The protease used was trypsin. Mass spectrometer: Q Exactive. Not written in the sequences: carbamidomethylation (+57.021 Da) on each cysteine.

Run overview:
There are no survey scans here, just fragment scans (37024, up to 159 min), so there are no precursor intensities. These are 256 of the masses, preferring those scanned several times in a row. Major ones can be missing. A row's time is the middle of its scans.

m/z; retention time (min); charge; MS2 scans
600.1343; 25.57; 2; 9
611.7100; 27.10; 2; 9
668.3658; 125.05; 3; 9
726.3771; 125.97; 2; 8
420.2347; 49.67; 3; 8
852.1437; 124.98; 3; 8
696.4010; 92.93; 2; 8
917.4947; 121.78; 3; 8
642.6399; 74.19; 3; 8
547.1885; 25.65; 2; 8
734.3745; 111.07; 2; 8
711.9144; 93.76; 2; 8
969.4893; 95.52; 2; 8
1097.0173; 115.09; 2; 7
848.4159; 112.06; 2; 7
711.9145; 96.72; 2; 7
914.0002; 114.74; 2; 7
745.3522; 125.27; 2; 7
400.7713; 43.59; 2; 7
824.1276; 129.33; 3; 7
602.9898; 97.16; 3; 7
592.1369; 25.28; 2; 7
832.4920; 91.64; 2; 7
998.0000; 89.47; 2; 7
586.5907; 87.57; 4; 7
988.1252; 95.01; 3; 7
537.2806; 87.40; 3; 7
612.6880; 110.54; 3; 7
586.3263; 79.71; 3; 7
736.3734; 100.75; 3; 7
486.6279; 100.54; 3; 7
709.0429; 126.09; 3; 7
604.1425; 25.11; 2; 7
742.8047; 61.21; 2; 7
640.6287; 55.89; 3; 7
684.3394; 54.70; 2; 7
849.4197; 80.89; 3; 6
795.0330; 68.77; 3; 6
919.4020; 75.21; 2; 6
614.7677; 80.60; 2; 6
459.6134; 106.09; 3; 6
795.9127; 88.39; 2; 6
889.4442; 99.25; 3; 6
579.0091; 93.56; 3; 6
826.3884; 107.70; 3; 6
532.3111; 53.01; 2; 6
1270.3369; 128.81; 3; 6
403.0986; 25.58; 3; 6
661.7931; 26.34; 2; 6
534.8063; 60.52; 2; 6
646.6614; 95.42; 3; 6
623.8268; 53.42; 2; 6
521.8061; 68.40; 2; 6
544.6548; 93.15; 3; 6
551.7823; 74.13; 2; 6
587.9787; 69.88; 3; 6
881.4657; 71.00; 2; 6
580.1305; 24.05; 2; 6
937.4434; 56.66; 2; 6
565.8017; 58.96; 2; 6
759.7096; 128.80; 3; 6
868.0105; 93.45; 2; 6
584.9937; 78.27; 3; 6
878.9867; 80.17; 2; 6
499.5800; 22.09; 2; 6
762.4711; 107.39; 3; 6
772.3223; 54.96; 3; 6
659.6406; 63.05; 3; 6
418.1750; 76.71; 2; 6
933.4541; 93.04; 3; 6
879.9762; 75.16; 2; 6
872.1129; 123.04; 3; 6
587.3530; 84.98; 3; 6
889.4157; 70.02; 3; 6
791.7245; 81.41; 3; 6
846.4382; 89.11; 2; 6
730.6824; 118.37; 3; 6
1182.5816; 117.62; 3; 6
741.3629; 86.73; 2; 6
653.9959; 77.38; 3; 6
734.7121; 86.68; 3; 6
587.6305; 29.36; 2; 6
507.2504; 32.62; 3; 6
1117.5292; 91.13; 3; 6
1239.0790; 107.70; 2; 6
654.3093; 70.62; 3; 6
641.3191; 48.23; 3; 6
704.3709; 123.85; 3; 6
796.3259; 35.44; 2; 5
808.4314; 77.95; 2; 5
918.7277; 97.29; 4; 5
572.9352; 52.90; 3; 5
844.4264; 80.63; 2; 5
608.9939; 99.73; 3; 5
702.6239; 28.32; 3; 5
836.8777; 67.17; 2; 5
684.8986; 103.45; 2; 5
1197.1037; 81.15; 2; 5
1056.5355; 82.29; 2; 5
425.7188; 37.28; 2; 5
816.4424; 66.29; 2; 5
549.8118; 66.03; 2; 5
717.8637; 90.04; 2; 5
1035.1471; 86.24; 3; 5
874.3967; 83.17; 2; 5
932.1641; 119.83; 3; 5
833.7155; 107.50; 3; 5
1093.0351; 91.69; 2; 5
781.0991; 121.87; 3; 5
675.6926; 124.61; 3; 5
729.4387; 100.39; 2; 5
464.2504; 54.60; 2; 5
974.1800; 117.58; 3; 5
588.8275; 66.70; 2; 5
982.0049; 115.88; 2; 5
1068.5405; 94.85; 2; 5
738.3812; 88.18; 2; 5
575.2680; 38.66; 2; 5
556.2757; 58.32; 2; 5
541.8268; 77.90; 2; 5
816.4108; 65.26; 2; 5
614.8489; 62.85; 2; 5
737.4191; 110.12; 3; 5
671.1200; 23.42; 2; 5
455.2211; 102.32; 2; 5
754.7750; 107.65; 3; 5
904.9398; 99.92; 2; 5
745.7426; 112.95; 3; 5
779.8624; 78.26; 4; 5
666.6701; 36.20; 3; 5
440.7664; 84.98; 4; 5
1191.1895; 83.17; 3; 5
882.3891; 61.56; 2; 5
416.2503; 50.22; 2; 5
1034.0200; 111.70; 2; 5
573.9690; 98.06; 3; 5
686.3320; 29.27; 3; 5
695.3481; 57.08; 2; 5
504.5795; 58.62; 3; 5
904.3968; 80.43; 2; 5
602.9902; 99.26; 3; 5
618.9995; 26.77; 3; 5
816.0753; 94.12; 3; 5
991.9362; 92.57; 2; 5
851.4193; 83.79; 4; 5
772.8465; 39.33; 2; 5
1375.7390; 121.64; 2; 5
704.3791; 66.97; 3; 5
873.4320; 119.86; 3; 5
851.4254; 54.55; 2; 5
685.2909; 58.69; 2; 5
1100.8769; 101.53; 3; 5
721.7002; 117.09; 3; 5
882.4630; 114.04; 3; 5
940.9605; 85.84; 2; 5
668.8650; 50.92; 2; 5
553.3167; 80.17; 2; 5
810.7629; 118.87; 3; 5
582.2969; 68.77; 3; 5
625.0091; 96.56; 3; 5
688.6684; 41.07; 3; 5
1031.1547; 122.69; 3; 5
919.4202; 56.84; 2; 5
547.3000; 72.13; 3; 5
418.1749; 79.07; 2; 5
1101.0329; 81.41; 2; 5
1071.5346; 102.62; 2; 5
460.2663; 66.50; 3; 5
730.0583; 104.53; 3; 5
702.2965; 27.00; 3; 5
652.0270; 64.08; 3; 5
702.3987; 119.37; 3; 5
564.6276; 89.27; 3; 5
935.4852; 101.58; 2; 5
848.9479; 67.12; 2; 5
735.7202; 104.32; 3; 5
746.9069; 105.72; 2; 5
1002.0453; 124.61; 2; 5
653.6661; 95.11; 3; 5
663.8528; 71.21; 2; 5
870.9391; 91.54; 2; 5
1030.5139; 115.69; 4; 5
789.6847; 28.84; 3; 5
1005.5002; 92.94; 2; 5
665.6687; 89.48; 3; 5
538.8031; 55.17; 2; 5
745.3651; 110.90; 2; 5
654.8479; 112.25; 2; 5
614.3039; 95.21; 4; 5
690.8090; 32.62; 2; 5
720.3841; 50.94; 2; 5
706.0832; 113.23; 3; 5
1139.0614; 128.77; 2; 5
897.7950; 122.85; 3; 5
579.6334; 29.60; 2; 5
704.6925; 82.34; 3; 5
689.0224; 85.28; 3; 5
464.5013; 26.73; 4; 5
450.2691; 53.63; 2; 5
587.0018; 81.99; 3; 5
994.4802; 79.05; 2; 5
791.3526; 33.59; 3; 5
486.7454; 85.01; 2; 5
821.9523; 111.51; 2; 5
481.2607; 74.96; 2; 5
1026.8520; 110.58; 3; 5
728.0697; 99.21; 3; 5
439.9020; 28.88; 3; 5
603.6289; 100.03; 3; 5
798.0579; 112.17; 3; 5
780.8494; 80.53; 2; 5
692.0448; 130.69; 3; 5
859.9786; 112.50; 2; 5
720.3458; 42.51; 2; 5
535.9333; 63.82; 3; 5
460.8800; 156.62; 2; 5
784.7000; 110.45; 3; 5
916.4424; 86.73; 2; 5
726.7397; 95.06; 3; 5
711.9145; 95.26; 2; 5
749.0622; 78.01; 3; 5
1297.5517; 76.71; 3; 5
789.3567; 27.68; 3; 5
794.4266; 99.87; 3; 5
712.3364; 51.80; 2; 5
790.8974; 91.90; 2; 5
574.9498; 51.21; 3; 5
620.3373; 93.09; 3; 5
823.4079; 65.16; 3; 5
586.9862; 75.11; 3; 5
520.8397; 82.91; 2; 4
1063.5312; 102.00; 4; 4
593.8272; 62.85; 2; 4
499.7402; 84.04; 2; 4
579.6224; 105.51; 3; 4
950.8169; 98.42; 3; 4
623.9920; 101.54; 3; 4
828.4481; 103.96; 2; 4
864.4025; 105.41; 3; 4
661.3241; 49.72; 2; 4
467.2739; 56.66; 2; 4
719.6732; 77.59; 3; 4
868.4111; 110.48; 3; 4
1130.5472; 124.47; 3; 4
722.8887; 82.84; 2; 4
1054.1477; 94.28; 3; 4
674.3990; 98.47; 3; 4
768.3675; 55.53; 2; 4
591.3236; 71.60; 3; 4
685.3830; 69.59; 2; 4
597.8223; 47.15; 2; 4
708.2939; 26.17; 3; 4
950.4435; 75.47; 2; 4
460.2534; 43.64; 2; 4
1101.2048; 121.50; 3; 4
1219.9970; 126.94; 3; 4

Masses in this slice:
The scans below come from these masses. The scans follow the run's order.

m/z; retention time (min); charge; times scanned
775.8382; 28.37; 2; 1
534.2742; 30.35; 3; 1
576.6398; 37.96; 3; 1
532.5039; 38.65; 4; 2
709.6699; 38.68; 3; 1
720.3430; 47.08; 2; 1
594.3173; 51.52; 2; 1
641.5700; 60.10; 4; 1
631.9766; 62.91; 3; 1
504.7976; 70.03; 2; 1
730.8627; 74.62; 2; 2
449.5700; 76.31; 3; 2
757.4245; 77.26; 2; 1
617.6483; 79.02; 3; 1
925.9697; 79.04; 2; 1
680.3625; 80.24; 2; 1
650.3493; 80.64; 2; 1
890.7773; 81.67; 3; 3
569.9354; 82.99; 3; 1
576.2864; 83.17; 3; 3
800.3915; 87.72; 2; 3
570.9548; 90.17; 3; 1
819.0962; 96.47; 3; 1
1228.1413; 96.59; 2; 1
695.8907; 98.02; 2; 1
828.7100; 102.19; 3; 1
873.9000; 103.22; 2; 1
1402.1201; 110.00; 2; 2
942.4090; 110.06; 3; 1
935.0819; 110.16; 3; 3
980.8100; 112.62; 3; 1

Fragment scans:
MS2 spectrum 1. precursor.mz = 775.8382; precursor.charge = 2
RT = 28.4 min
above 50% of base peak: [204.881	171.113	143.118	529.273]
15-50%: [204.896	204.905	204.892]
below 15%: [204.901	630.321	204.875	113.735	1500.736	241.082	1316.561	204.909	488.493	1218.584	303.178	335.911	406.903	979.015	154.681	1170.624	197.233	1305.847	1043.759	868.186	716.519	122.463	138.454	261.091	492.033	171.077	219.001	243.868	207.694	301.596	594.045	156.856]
Rank 1: AVEEEDTM[Oxidation]TPEQR
Est. probability: 90%
Peaks accounted for: 143.12: a2; 171.11: b2; 303.18: y2; 529.27: y4; 630.32: y5; 1316.56: y11-CH4SO

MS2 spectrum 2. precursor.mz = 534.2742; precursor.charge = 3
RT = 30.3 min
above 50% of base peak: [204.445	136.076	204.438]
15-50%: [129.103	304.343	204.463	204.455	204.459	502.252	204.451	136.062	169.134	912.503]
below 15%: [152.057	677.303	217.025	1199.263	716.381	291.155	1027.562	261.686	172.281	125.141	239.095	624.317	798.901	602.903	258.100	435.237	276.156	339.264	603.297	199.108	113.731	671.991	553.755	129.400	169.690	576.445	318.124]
Rank 1: HHQSQAPVLTPEEK
Est. probability: 90%
Peaks accounted for: 129.10: y1-H2O; 276.16: y2; 502.25: y4; 603.30: y5; 716.38: y6; 912.50: y8

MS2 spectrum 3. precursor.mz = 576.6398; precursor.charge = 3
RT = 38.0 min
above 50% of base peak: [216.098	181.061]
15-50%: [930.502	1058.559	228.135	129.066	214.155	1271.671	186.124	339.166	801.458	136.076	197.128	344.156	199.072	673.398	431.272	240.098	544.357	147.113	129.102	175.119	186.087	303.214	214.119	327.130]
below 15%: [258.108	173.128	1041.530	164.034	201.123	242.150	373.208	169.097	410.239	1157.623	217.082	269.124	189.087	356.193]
Rank 1: SQQINVQEQEIQRK
Est. probability: 99%
Peaks accounted for: 129.10: y1-H2O; 147.11: y1; 186.12: internal NV-CO; 199.07: b2-NH3; 214.12: internal NV; 214.16: internal QI-CO; 216.10: b2; 228.14: internal IN; 240.10: internal QE-H2O; 242.15: internal QI; 258.11: internal QE; 303.21: y2; 327.13: b3-NH3; 344.16: b3; 356.19: internal QIN; 431.27: y3; 544.36: y4; 673.40: y5; 801.46: y6; 930.50: y7; 1041.53: y8-NH3; 1058.56: y8; 1157.62: y9; 1271.67: y10

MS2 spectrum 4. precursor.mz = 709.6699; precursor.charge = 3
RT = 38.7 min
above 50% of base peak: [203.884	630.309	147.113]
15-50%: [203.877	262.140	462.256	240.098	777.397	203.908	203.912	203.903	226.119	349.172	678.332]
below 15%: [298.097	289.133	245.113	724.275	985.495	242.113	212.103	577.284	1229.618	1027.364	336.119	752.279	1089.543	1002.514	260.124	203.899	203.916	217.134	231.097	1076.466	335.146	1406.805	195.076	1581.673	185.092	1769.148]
Rank 1: EQSQHCKPFAHVTDISDK
Est. probability: 99%
Peaks accounted for: 147.11: y1; 240.10: b2-H2O; 245.11: y2-NH3; 262.14: y2; 349.17: y3; 462.26: y4; 577.28: y5; 678.33: y6; 752.28: b6-H2O; 777.40: y7; 985.50: y9; 1229.62: y11

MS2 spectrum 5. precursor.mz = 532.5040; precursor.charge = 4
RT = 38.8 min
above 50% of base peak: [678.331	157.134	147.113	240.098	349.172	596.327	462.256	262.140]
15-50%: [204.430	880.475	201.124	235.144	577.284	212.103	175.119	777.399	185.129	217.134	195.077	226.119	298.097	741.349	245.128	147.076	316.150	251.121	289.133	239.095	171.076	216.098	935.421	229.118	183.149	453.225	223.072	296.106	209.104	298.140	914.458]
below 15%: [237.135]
Same neutral mass as scan 4, in a different charge state and at about the same time. Shared peaks include scan 4's y1, y2, y3, y4, y5, y6 and y7.
Rank 1: EQSQHCKPFAHVTDISDK
Est. probability: 90%
Peaks accounted for: 147.11: y1; 240.10: b2-H2O; 262.14: y2; 298.14: internal VTD-H2O; 316.15: internal VTD; 349.17: y3; 453.23: internal PFAH; 462.26: y4; 577.28: y5; 678.33: y6; 777.40: y7; 914.46: y8

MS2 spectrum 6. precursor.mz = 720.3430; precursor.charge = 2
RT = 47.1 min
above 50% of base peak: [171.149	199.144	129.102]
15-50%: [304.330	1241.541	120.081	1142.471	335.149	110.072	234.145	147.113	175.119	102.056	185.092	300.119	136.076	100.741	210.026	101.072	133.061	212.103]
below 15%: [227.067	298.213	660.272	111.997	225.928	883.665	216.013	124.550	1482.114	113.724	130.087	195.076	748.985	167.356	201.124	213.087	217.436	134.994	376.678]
Rank 1: VVVENCQYICR
Est. probability: 55%
Other candidates: other (45%)
Peaks accounted for: 101.07: imm. Q; 102.06: imm. E; 136.08: imm. Y; 171.15: a2; 175.12: y1; 199.14: b2; 298.21: b3; 335.15: y2; 1142.47: y8; 1241.54: y9

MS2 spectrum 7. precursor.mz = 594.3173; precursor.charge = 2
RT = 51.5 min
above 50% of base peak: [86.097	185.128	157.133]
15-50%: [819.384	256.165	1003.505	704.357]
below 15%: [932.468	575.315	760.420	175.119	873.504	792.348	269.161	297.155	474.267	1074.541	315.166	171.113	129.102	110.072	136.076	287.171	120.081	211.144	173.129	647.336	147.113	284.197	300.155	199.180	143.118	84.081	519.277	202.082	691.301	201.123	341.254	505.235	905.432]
Rank 1: LAAIDETGIER
Est. probability: 99%
Peaks accounted for: 86.10: imm. L/I; 143.12: internal GI-CO; 157.13: a2; 171.11: internal GI; 175.12: y1; 185.13: b2; 256.17: b3; 300.16: internal AID; 474.27: y4; 575.32: y5; 704.36: y6; 819.38: y7; 932.47: y8; 1003.51: y9; 1074.54: y10

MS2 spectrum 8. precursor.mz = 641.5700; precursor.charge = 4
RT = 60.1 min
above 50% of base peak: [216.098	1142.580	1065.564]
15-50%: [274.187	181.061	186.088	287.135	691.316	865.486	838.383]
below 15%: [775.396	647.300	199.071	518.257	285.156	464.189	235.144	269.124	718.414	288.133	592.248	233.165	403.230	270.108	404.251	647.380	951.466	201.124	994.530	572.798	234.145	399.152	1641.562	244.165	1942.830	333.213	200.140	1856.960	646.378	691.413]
Rank 1: NAPDN[Deamidated]HQVFIGNLPNGVKEDEVR
Est. probability: 35%
Other candidates: NAPDNHQVFIGN[Deamidated]LPNGVKEDEVR (25%); N[Deamidated]APDNHQVFIGNLPNGVKEDEVR (15%); NAPDNHQ[Deamidated]VFIGNLPNGVKEDEVR (10%)
Peaks accounted for, taking the likeliest candidate: 186.09: b2; 269.12: internal PNG; 274.19: y2; 285.16: internal IGN; 399.15: internal APDN[Deamidated]; 403.23: y3; 518.26: y4; 647.30: y5; 775.40: y6; 1142.58: y10

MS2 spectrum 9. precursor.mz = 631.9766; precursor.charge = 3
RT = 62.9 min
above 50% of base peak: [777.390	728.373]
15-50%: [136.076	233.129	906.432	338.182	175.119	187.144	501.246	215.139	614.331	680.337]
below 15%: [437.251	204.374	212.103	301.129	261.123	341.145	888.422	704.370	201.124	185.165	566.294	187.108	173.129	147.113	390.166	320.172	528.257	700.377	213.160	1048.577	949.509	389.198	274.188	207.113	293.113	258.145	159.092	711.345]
Rank 1: SLHYINPYEPNEYVR
Est. probability: 99%
Peaks accounted for: 136.08: imm. Y; 173.13: a2; 175.12: y1; 201.12: b2; 212.10: internal NP; 233.13: internal PY-CO; 261.12: internal PY; 274.19: y2; 293.11: internal YE; 301.13: internal HY; 320.17: b3-H2O; 338.18: b3; 341.15: internal EPN; 389.20: y6²⁺; 390.17: internal PYE; 437.25: y3; 501.25: b4; 528.26: internal HYIN; 566.29: y4; 614.33: b5; 680.34: y5; 700.38: a6; 711.35: b6-NH3; 728.37: b6; 777.39: y6; 888.42: y7-H2O; 906.43: y7

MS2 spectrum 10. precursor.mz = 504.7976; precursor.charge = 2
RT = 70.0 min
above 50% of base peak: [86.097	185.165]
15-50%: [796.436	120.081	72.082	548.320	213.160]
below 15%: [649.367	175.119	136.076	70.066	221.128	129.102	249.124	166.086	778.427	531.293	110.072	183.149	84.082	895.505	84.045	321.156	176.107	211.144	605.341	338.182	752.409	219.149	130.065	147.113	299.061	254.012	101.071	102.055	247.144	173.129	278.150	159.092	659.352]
Rank 1: LVFTPIYR
Est. probability: 99%
Peaks accounted for: 70.07: imm. P; 72.08: imm. V; 86.10: imm. L/I; 120.08: imm. F; 136.08: imm. Y; 175.12: y1; 183.15: internal PI-CO; 185.17: a2; 211.14: internal PI; 213.16: b2; 219.15: internal VF-CO; 221.13: internal FT-CO; 247.14: internal VF; 249.12: internal FT; 321.16: y2-NH3; 338.18: y2; 531.29: y4-NH3; 548.32: y4; 649.37: y5; 778.43: y6-H2O; 796.44: y6; 895.51: y7

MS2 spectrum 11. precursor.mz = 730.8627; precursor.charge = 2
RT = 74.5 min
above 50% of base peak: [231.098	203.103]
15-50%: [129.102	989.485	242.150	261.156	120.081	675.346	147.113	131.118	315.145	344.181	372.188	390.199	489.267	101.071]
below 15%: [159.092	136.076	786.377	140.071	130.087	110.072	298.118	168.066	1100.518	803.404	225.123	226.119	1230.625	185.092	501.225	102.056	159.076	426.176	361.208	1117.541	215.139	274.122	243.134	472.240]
Rank 1: TELQWQWVENK
Est. probability: 99%
Peaks accounted for: 101.07: imm. Q; 102.06: imm. E; 129.10: y1-H2O; 130.09: y1-NH3; 147.11: y1; 159.09: imm. W; 203.10: a2; 215.14: internal EL-CO; 225.12: internal EL-H2O; 231.10: b2; 242.15: internal LQ; 243.13: internal EL; 261.16: y2; 315.15: internal QW; 344.18: b3; 372.19: y3-H2O; 390.20: y3; 472.24: b4; 489.27: y4; 501.23: internal WQW; 675.35: y5; 786.38: b6; 803.40: y6; 989.49: y7; 1100.52: y8-NH3; 1117.54: y8; 1230.63: y9

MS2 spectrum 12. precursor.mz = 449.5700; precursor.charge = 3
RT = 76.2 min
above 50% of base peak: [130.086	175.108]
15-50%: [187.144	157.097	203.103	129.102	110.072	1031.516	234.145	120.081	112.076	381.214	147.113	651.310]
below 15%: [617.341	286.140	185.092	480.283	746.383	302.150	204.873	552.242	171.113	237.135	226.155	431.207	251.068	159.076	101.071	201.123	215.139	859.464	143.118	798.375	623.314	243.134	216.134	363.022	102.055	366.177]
Rank 1: TTIGDLEHVFSK
Est. probability: 99%
Peaks accounted for: 102.06: imm. E; 110.07: imm. H; 120.08: imm. F; 129.10: y1-H2O; 130.09: y1-NH3; 143.12: internal IG-CO; 147.11: y1; 171.11: internal IG; 175.11: a2; 185.09: b2-H2O; 187.14: internal TI-CO; 203.10: b2; 215.14: internal TI; 216.13: y2-H2O; 234.15: y2; 237.14: internal HV; 243.13: internal LE; 286.14: internal IGD; 366.18: internal EHV; 381.21: y3; 480.28: y4; 617.34: y5; 746.38: y6; 859.46: y7; 1031.52: y9

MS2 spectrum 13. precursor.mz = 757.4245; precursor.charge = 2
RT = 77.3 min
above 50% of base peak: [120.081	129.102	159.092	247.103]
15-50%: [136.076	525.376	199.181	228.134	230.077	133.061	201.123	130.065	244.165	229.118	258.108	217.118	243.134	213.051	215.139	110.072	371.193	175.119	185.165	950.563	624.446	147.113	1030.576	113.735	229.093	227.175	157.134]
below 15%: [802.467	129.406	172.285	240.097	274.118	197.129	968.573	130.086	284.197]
Rank 1: KVIAIVEQSWLNN
Est. probability: 90%
Peaks accounted for: 133.06: y1; 159.09: imm. W; 229.09: y2-H2O; 230.08: y2-NH3; 247.10: y2; 284.20: internal VIA; 525.38: b5; 624.45: b6; 950.56: b9-H2O; 968.57: b9

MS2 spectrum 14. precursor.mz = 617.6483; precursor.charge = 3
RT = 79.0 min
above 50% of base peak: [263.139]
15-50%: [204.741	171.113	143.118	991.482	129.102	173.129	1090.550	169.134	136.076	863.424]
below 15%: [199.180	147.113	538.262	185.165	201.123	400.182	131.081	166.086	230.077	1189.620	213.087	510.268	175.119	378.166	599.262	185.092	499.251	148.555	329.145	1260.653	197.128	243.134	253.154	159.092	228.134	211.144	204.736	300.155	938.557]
Rank 1: ASLEHPEVQVVAVNDPF
Est. probability: 99%
Peaks accounted for: 131.08: a2; 166.09: y1; 263.14: y2; 329.15: internal VND; 378.17: y3; 400.18: internal AVND; 510.27: a5; 538.26: b5; 863.42: b8; 991.48: b9; 1090.55: b10; 1189.62: b11; 1260.65: b12

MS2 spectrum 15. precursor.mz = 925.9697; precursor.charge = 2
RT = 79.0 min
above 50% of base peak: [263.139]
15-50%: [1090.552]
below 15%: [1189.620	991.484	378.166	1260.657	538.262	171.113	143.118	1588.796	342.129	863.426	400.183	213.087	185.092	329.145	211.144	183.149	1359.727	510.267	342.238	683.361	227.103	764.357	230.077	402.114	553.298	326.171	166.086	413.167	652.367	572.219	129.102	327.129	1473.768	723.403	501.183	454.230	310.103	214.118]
The same neutral mass as scan 14, at another charge and at about the same time. Shared peaks include scan 14's b8, b9, b10, b11, b12, y1, y2 and y3.
Rank 1: ASLEHPEVQVVAVNDPF
Est. probability: 99%
Peaks accounted for: 143.12: internal VA-CO; 166.09: y1; 171.11: internal VA; 185.09: internal DP-CO; 213.09: internal DP; 214.12: internal VN; 227.10: internal PE; 230.08: internal ND; 263.14: y2; 326.17: internal PEV; 327.13: internal NDP; 329.15: internal VND; 378.17: y3; 400.18: internal AVND; 454.23: internal PEVQ; 510.27: a5; 538.26: b5; 553.30: internal PEVQV; 652.37: internal PEVQVV; 764.36: b7; 863.43: b8; 991.48: b9; 1090.55: b10; 1189.62: b11; 1260.66: b12; 1359.73: b13; 1473.77: b14; 1588.80: b15

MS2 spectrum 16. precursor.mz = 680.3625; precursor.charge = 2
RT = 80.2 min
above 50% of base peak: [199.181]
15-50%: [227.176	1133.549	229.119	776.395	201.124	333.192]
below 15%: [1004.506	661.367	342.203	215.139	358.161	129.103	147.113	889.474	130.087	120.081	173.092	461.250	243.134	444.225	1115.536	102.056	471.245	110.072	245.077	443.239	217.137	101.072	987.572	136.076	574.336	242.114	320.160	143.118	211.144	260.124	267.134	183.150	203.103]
Rank 1: LLEDIDSLQWK
Est. probability: 99%
Peaks accounted for: 101.07: imm. Q; 102.06: imm. E; 129.10: y1-H2O; 130.09: y1-NH3; 147.11: y1; 199.18: a2; 201.12: internal SL; 215.14: internal LE-CO; 227.18: b2; 229.12: internal DI; 243.13: internal LE; 245.08: internal ED; 333.19: y2; 358.16: internal LED; 443.24: y3-H2O; 444.23: y3-NH3; 461.25: y3; 471.25: b4; 574.34: y4; 661.37: y5; 776.40: y6; 889.47: y7; 1004.51: y8; 1115.54: y9-H2O; 1133.55: y9

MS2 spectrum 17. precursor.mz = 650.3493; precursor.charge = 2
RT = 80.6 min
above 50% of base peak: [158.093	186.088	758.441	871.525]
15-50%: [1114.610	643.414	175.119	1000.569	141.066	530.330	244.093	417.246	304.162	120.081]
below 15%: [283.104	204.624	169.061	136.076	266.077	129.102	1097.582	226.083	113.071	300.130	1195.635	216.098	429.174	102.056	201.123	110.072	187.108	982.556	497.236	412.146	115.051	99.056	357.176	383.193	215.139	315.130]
Rank 1: NANELDILLER
Est. probability: 99%
Peaks accounted for: 102.06: imm. E; 158.09: a2; 169.06: b2-NH3; 175.12: y1; 186.09: b2; 216.10: internal NE-CO; 226.08: internal NE-H2O; 244.09: internal NE; 283.10: b3-NH3; 300.13: b3; 304.16: y2; 315.13: internal ANE; 357.18: internal NEL; 412.15: b4-NH3; 417.25: y3; 429.17: b4; 530.33: y4; 643.41: y5; 758.44: y6; 871.53: y7; 982.56: y8-H2O; 1000.57: y8; 1097.58: y9-NH3; 1114.61: y9

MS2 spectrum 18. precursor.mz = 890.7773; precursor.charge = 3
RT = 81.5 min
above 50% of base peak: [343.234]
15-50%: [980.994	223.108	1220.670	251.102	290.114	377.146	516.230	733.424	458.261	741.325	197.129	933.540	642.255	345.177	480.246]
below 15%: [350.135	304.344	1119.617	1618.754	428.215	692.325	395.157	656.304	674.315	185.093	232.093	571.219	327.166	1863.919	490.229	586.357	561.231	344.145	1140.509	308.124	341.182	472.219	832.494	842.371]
Rank 1: YSGSLTTPPCSEAVTWTVFKDPVK
Est. probability: 99%
Peaks accounted for: 197.13: internal PV; 223.11: a2; 232.09: internal SGS; 251.10: b2; 290.11: b3-H2O; 308.12: b3; 341.18: internal KDP; 343.23: y3; 345.18: internal SGSL; 377.15: b4-H2O; 395.16: b4; 458.26: y4; 490.23: b5-H2O; 571.22: internal PPCSE; 586.36: y5; 642.26: internal PPCSEA; 692.33: b7-H2O; 733.42: y6; 832.49: y7; 933.54: y8; 980.99: y17²⁺; 1119.62: y9; 1220.67: y10; 1863.92: y16

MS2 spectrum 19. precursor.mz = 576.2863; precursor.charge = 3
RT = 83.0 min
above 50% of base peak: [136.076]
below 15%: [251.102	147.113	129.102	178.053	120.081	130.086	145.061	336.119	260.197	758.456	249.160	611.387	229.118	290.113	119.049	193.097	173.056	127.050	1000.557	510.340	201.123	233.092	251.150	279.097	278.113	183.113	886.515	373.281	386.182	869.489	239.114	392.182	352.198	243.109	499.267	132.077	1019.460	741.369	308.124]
Rank 1: DGYLDYNQFTHILK
Est. probability: 99%
Peaks accounted for: 120.08: imm. F; 129.10: y1-H2O; 130.09: y1-NH3; 136.08: imm. Y; 145.06: a2; 147.11: y1; 173.06: b2; 201.12: internal LD-CO; 229.12: internal LD; 239.11: internal TH; 243.11: internal NQ; 251.10: internal DY-CO; 251.15: internal HI; 260.20: y2; 278.11: internal YN; 279.10: internal DY; 308.12: a3; 336.12: b3; 352.20: internal THI; 373.28: y3; 386.18: internal FTH; 392.18: internal YLD; 499.27: internal FTHI; 510.34: y4; 611.39: y5; 758.46: y6; 869.49: y7-NH3; 886.52: y7; 1000.56: y8

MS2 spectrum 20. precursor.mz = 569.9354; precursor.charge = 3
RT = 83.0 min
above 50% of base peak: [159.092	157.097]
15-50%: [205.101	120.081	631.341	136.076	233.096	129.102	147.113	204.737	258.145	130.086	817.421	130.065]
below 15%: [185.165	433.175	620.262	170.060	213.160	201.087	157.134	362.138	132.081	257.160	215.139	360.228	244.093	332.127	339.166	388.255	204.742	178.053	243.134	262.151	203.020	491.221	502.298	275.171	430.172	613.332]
Rank 1: TMEALEDTWENLQK
Est. probability: 99%
Peaks accounted for: 129.10: y1-H2O; 130.09: y1-NH3; 147.11: y1; 159.09: imm. W; 201.09: internal EA; 205.10: a2; 215.14: internal LE-CO; 233.10: b2; 243.13: internal LE; 244.09: internal EN; 257.16: y2-H2O; 258.15: y2-NH3; 275.17: y2; 332.13: internal MEA; 362.14: b3; 388.26: y3; 430.17: internal WEN; 433.18: b4; 502.30: y4; 613.33: y5-H2O; 631.34: y5; 817.42: y6

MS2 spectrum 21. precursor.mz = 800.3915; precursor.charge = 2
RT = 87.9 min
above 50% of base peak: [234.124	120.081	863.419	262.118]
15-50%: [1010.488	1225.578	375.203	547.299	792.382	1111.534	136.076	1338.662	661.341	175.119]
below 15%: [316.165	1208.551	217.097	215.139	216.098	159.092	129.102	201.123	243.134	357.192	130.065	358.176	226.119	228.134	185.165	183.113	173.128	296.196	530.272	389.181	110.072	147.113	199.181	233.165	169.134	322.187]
Rank 1: NFLNTFAMNPQFR
Est. probability: 99%
Peaks accounted for: 120.08: imm. F; 175.12: y1; 216.10: internal NT; 226.12: internal PQ; 228.13: internal LN; 234.12: a2; 262.12: b2; 322.19: y2; 357.19: b3-H2O; 358.18: b3-NH3; 375.20: b3; 530.27: y4-NH3; 547.30: y4; 661.34: y5; 792.38: y6; 863.42: y7; 1010.49: y8; 1111.53: y9; 1208.55: y10-NH3; 1225.58: y10; 1338.66: y11

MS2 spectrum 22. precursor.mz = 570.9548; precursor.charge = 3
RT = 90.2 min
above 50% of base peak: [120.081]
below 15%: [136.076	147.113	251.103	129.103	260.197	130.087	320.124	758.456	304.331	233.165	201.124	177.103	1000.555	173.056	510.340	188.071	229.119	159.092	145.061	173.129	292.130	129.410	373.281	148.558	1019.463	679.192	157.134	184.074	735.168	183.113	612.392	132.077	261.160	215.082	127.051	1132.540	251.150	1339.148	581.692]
Rank 1: DGFLDYNQFTHILK
Est. probability: 99%
Peaks accounted for: 120.08: imm. F; 129.10: y1-H2O; 130.09: y1-NH3; 136.08: imm. Y; 145.06: a2; 147.11: y1; 173.06: b2; 201.12: internal LD-CO; 229.12: internal LD; 233.17: internal FL-CO; 251.15: internal HI; 260.20: y2; 261.16: internal FL; 292.13: a3; 320.12: b3; 373.28: y3; 510.34: y4; 758.46: y6; 1000.56: y8

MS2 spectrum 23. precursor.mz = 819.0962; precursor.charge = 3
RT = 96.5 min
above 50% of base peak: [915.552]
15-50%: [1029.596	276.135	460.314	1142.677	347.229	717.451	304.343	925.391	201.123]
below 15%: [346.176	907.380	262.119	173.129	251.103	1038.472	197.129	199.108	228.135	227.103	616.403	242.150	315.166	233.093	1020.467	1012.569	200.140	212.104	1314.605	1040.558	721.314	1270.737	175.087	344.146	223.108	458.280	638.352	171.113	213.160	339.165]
Rank 1: YSITSGDSGGIFQINPTTGVLSLK
Est. probability: 90%
Peaks accounted for: 171.11: internal GI; 173.13: internal SI-CO; 199.11: internal PT; 200.14: internal IN-CO; 201.12: internal SI; 212.10: internal NP; 213.16: internal VL; 223.11: a2; 228.14: internal IN; 233.09: b2-H2O; 242.15: internal QI; 251.10: b2; 276.14: internal FQ; 315.17: internal SGGI; 346.18: b3-H2O; 347.23: y3; 458.28: y9²⁺; 460.31: y4; 616.40: y6; 717.45: y7; 907.38: b10-H2O; 915.55: y9; 925.39: b10; 1012.57: y10-NH3; 1020.47: b11-H2O; 1029.60: y10; 1038.47: b11; 1142.68: y11; 1270.74: y12

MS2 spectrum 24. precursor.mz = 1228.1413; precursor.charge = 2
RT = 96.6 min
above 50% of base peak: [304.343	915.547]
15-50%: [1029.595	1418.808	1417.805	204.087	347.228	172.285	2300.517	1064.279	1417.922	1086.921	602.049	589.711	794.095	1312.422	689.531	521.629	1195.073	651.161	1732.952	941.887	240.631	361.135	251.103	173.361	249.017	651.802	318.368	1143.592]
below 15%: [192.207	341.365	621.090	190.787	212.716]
The same neutral mass as scan 23, in a different charge state and at about the same time. Recurring here: that scan's b2, y3, y9 and y10.
Rank 1: YSITSGDSGGIFQINPTTGVLSLK
Est. probability: 60%
Other candidates: other (40%)
Peaks accounted for: 251.10: b2; 347.23: y3; 361.14: internal TSGD; 915.55: y9; 1029.60: y10; 1417.81: y13; 1418.81: y13 13C

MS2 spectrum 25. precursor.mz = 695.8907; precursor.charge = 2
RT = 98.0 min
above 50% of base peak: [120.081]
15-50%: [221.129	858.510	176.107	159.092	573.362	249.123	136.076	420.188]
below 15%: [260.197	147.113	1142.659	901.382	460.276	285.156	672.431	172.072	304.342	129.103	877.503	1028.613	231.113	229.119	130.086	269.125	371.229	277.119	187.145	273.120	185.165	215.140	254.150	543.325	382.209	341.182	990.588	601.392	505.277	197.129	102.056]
Rank 1: FTNGIWVLAELK
Est. probability: 99%
Peaks accounted for: 102.06: imm. E; 120.08: imm. F; 129.10: y1-H2O; 130.09: y1-NH3; 147.11: y1; 159.09: imm. W; 172.07: internal NG; 221.13: a2; 231.11: b2-H2O; 249.12: b2; 260.20: y2; 273.12: internal TNG; 285.16: internal NGI; 371.23: y3-H2O; 420.19: b4; 460.28: y4; 573.36: y5; 672.43: y6; 858.51: y7; 1028.61: y9; 1142.66: y10

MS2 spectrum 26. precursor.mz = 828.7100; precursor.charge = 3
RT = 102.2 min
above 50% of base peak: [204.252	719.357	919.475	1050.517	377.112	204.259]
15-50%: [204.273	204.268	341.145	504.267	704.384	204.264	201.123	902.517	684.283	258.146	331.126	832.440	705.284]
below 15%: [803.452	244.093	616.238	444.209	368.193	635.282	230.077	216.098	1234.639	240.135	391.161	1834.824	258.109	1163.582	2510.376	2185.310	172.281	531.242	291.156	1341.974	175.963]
Rank 1: DNM[Oxidation]PAAQNEFDAIMSISQDIEK as its M+1 isotope
Est. probability: 90%
Peaks accounted for: 201.12: internal SI; 216.10: internal SQ; 230.08: b2; 240.14: internal PAA; 244.09: internal NE; 258.15: y2-H2O; 331.13: internal SQD; 368.19: internal PAAQ; 377.11: b3; 391.16: internal NEF; 444.21: internal ISQD; 504.27: y4; 616.24: b6; 719.36: y6; 832.44: y7; 919.48: y8; 1050.52: y9; 1234.64: y11

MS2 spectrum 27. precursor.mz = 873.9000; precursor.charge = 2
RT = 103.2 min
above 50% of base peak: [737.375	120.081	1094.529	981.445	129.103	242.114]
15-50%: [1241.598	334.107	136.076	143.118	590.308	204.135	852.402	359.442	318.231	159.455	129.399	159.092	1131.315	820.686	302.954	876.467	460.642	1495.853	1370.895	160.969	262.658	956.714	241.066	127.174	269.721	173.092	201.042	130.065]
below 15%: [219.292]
Rank 1: ATSMDFIEDFGNIMR
Est. probability: 99%
Peaks accounted for: 120.08: imm. F; 173.09: b2; 242.11: b3-H2O; 334.11: internal SMD; 590.31: y5; 737.38: y6; 852.40: y7; 981.45: y8; 1094.53: y9; 1241.60: y10

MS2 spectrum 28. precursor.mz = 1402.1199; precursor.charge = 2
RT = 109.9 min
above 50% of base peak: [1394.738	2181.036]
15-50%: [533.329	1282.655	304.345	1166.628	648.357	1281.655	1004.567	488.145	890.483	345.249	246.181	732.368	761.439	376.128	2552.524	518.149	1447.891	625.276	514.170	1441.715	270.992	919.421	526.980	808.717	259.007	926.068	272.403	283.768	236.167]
Rank 1: SGACCSPDCDWLLDYLEIDSTVVK
Est. probability: 90%
Peaks accounted for: 246.18: y2; 345.25: y3; 376.13: b4; 488.15: internal PDCD; 518.15: b5-H2O; 533.33: y5; 648.36: y6; 761.44: y7; 890.48: y8; 1166.63: y10; 1281.66: y11; 1282.66: y11 13C; 1394.74: y12; 2181.04: y18

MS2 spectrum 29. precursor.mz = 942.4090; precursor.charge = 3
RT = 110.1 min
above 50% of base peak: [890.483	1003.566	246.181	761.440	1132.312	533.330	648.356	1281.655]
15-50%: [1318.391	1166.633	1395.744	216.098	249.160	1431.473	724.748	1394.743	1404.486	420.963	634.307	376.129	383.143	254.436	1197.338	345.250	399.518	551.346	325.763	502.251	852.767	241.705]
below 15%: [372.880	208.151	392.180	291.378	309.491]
Compared with scan 28, this peptide measures about 21.98 Da heavier. The peaks in common include that scan's y3, y5, y6, y7, y8, y10, y11 and y12.
Rank 1: SGACCSPDCDWLLDYLEIDSTVVK plus a sodium ion in place of a proton (+21.982 Da), site not determined
Est. probability: 90%
Peaks accounted for: 216.10: b3; 246.18: y2; 345.25: y3; 376.13: b4; 392.18: internal LDY; 533.33: y5; 648.36: y6; 761.44: y7; 890.48: y8; 1003.57: y9; 1132.31: b10; 1166.63: y10; 1281.66: y11; 1318.39: b11; 1394.74: y12; 1395.74: y12 13C; 1431.47: b12

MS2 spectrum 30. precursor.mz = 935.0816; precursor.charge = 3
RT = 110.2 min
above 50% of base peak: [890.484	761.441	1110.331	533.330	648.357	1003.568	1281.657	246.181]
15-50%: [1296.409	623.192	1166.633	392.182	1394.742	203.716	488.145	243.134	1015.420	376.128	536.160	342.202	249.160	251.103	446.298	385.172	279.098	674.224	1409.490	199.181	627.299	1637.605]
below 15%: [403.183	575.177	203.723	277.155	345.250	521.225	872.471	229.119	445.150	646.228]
Same neutral mass as scan 28, at another charge and at about the same time. Shared peaks include that scan's y3, y5, y6, y7, y8, y10, y11 and y12.
Rank 1: SGACCSPDCDWLLDYLEIDSTVVK
Est. probability: 99%
Peaks accounted for: 229.12: internal LD; 243.13: internal LE; 246.18: y2; 249.16: internal YL-CO; 251.10: internal DY-CO; 277.16: internal YL; 279.10: internal DY; 342.20: internal LLD; 345.25: y3; 376.13: b4; 392.18: internal LDY; 403.18: internal DSTV; 446.30: y4; 488.15: internal PDCD; 521.23: internal DYLE; 533.33: y5; 536.16: b5; 623.19: b6; 648.36: y6; 674.22: internal PDCDW; 761.44: y7; 872.47: y8-H2O; 890.48: y8; 1003.57: y9; 1110.33: b10; 1166.63: y10; 1281.66: y11; 1296.41: b11; 1394.74: y12; 1409.49: b12; 1637.61: b14

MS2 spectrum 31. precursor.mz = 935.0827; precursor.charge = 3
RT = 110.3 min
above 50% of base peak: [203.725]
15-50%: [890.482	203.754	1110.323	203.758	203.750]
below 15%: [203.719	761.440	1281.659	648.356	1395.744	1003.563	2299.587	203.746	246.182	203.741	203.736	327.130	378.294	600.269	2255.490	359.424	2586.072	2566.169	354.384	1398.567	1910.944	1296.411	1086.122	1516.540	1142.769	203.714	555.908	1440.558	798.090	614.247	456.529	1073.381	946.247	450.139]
The same neutral mass as scan 28, at another charge and at about the same time. Recurring here: scan 28's y2, y6, y7, y8 and y11.
Rank 1: SGACCSPDCDWLLDYLEIDSTVVK
Est. probability: 90%
Peaks accounted for: 246.18: y2; 648.36: y6; 761.44: y7; 890.48: y8; 1003.56: y9; 1110.32: b10; 1281.66: y11; 1296.41: b11

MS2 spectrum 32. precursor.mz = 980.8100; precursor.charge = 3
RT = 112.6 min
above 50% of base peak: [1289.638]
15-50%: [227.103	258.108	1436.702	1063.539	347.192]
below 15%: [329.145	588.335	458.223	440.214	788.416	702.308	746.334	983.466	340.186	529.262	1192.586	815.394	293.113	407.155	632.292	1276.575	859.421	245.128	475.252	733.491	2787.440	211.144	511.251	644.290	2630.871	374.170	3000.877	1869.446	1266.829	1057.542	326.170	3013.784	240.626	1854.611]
Rank 1: AADSLADPLEYENLFPEFQEALQAEK as its M+2 isotope
Est. probability: 99%
Peaks accounted for: 211.14: internal PL; 227.10: internal PE; 245.13: internal FP; 258.11: b3; 293.11: internal EY; 326.17: internal DPL; 329.15: internal QEA; 340.19: internal PLE; 347.19: y3; 374.17: internal FPE; 407.16: internal YEN; 440.21: b5-H2O; 458.22: b5; 475.25: y4; 511.25: b6-H2O; 529.26: b6; 588.34: y5; 632.29: internal PLEYE; 644.29: b7; 702.31: internal PEFQEA; 746.33: internal PLEYEN; 788.42: y7; 983.47: b10; 1063.54: y9; 1192.59: y10; 1289.64: y11; 1436.70: y12

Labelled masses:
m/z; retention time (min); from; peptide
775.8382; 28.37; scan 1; AVEEEDTM[Oxidation]TPEQR
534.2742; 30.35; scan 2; HHQSQAPVLTPEEK
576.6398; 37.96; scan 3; SQQINVQEQEIQRK
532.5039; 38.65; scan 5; EQSQHCKPFAHVTDISDK
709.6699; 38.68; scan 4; EQSQHCKPFAHVTDISDK
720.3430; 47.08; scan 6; VVVENCQYICR (uncertain)
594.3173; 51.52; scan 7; LAAIDETGIER
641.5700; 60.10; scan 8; NAPDN[Deamidated]HQVFIGNLPNGVKEDEVR (uncertain)
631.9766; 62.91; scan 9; SLHYINPYEPNEYVR
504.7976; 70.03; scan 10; LVFTPIYR
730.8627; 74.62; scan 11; TELQWQWVENK
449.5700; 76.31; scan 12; TTIGDLEHVFSK
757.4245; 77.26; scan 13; KVIAIVEQSWLNN
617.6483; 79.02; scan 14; ASLEHPEVQVVAVNDPF
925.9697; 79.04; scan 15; ASLEHPEVQVVAVNDPF
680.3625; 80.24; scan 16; LLEDIDSLQWK
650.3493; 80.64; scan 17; NANELDILLER
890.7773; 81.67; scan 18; YSGSLTTPPCSEAVTWTVFKDPVK
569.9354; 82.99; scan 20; TMEALEDTWENLQK
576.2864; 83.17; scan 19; DGYLDYNQFTHILK
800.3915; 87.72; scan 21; NFLNTFAMNPQFR
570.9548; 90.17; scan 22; DGFLDYNQFTHILK
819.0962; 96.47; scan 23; YSITSGDSGGIFQINPTTGVLSLK
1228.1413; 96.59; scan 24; YSITSGDSGGIFQINPTTGVLSLK (uncertain)
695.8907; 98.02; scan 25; FTNGIWVLAELK
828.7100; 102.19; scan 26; DNM[Oxidation]PAAQNEFDAIMSISQDIEK as its M+1 isotope
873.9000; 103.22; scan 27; ATSMDFIEDFGNIMR
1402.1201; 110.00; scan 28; SGACCSPDCDWLLDYLEIDSTVVK
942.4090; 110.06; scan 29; SGACCSPDCDWLLDYLEIDSTVVK with a sodium ion in place of a proton (+21.982 Da); the site is not settled
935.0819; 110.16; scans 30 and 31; SGACCSPDCDWLLDYLEIDSTVVK
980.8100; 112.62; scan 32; AADSLADPLEYENLFPEFQEALQAEK as its M+2 isotope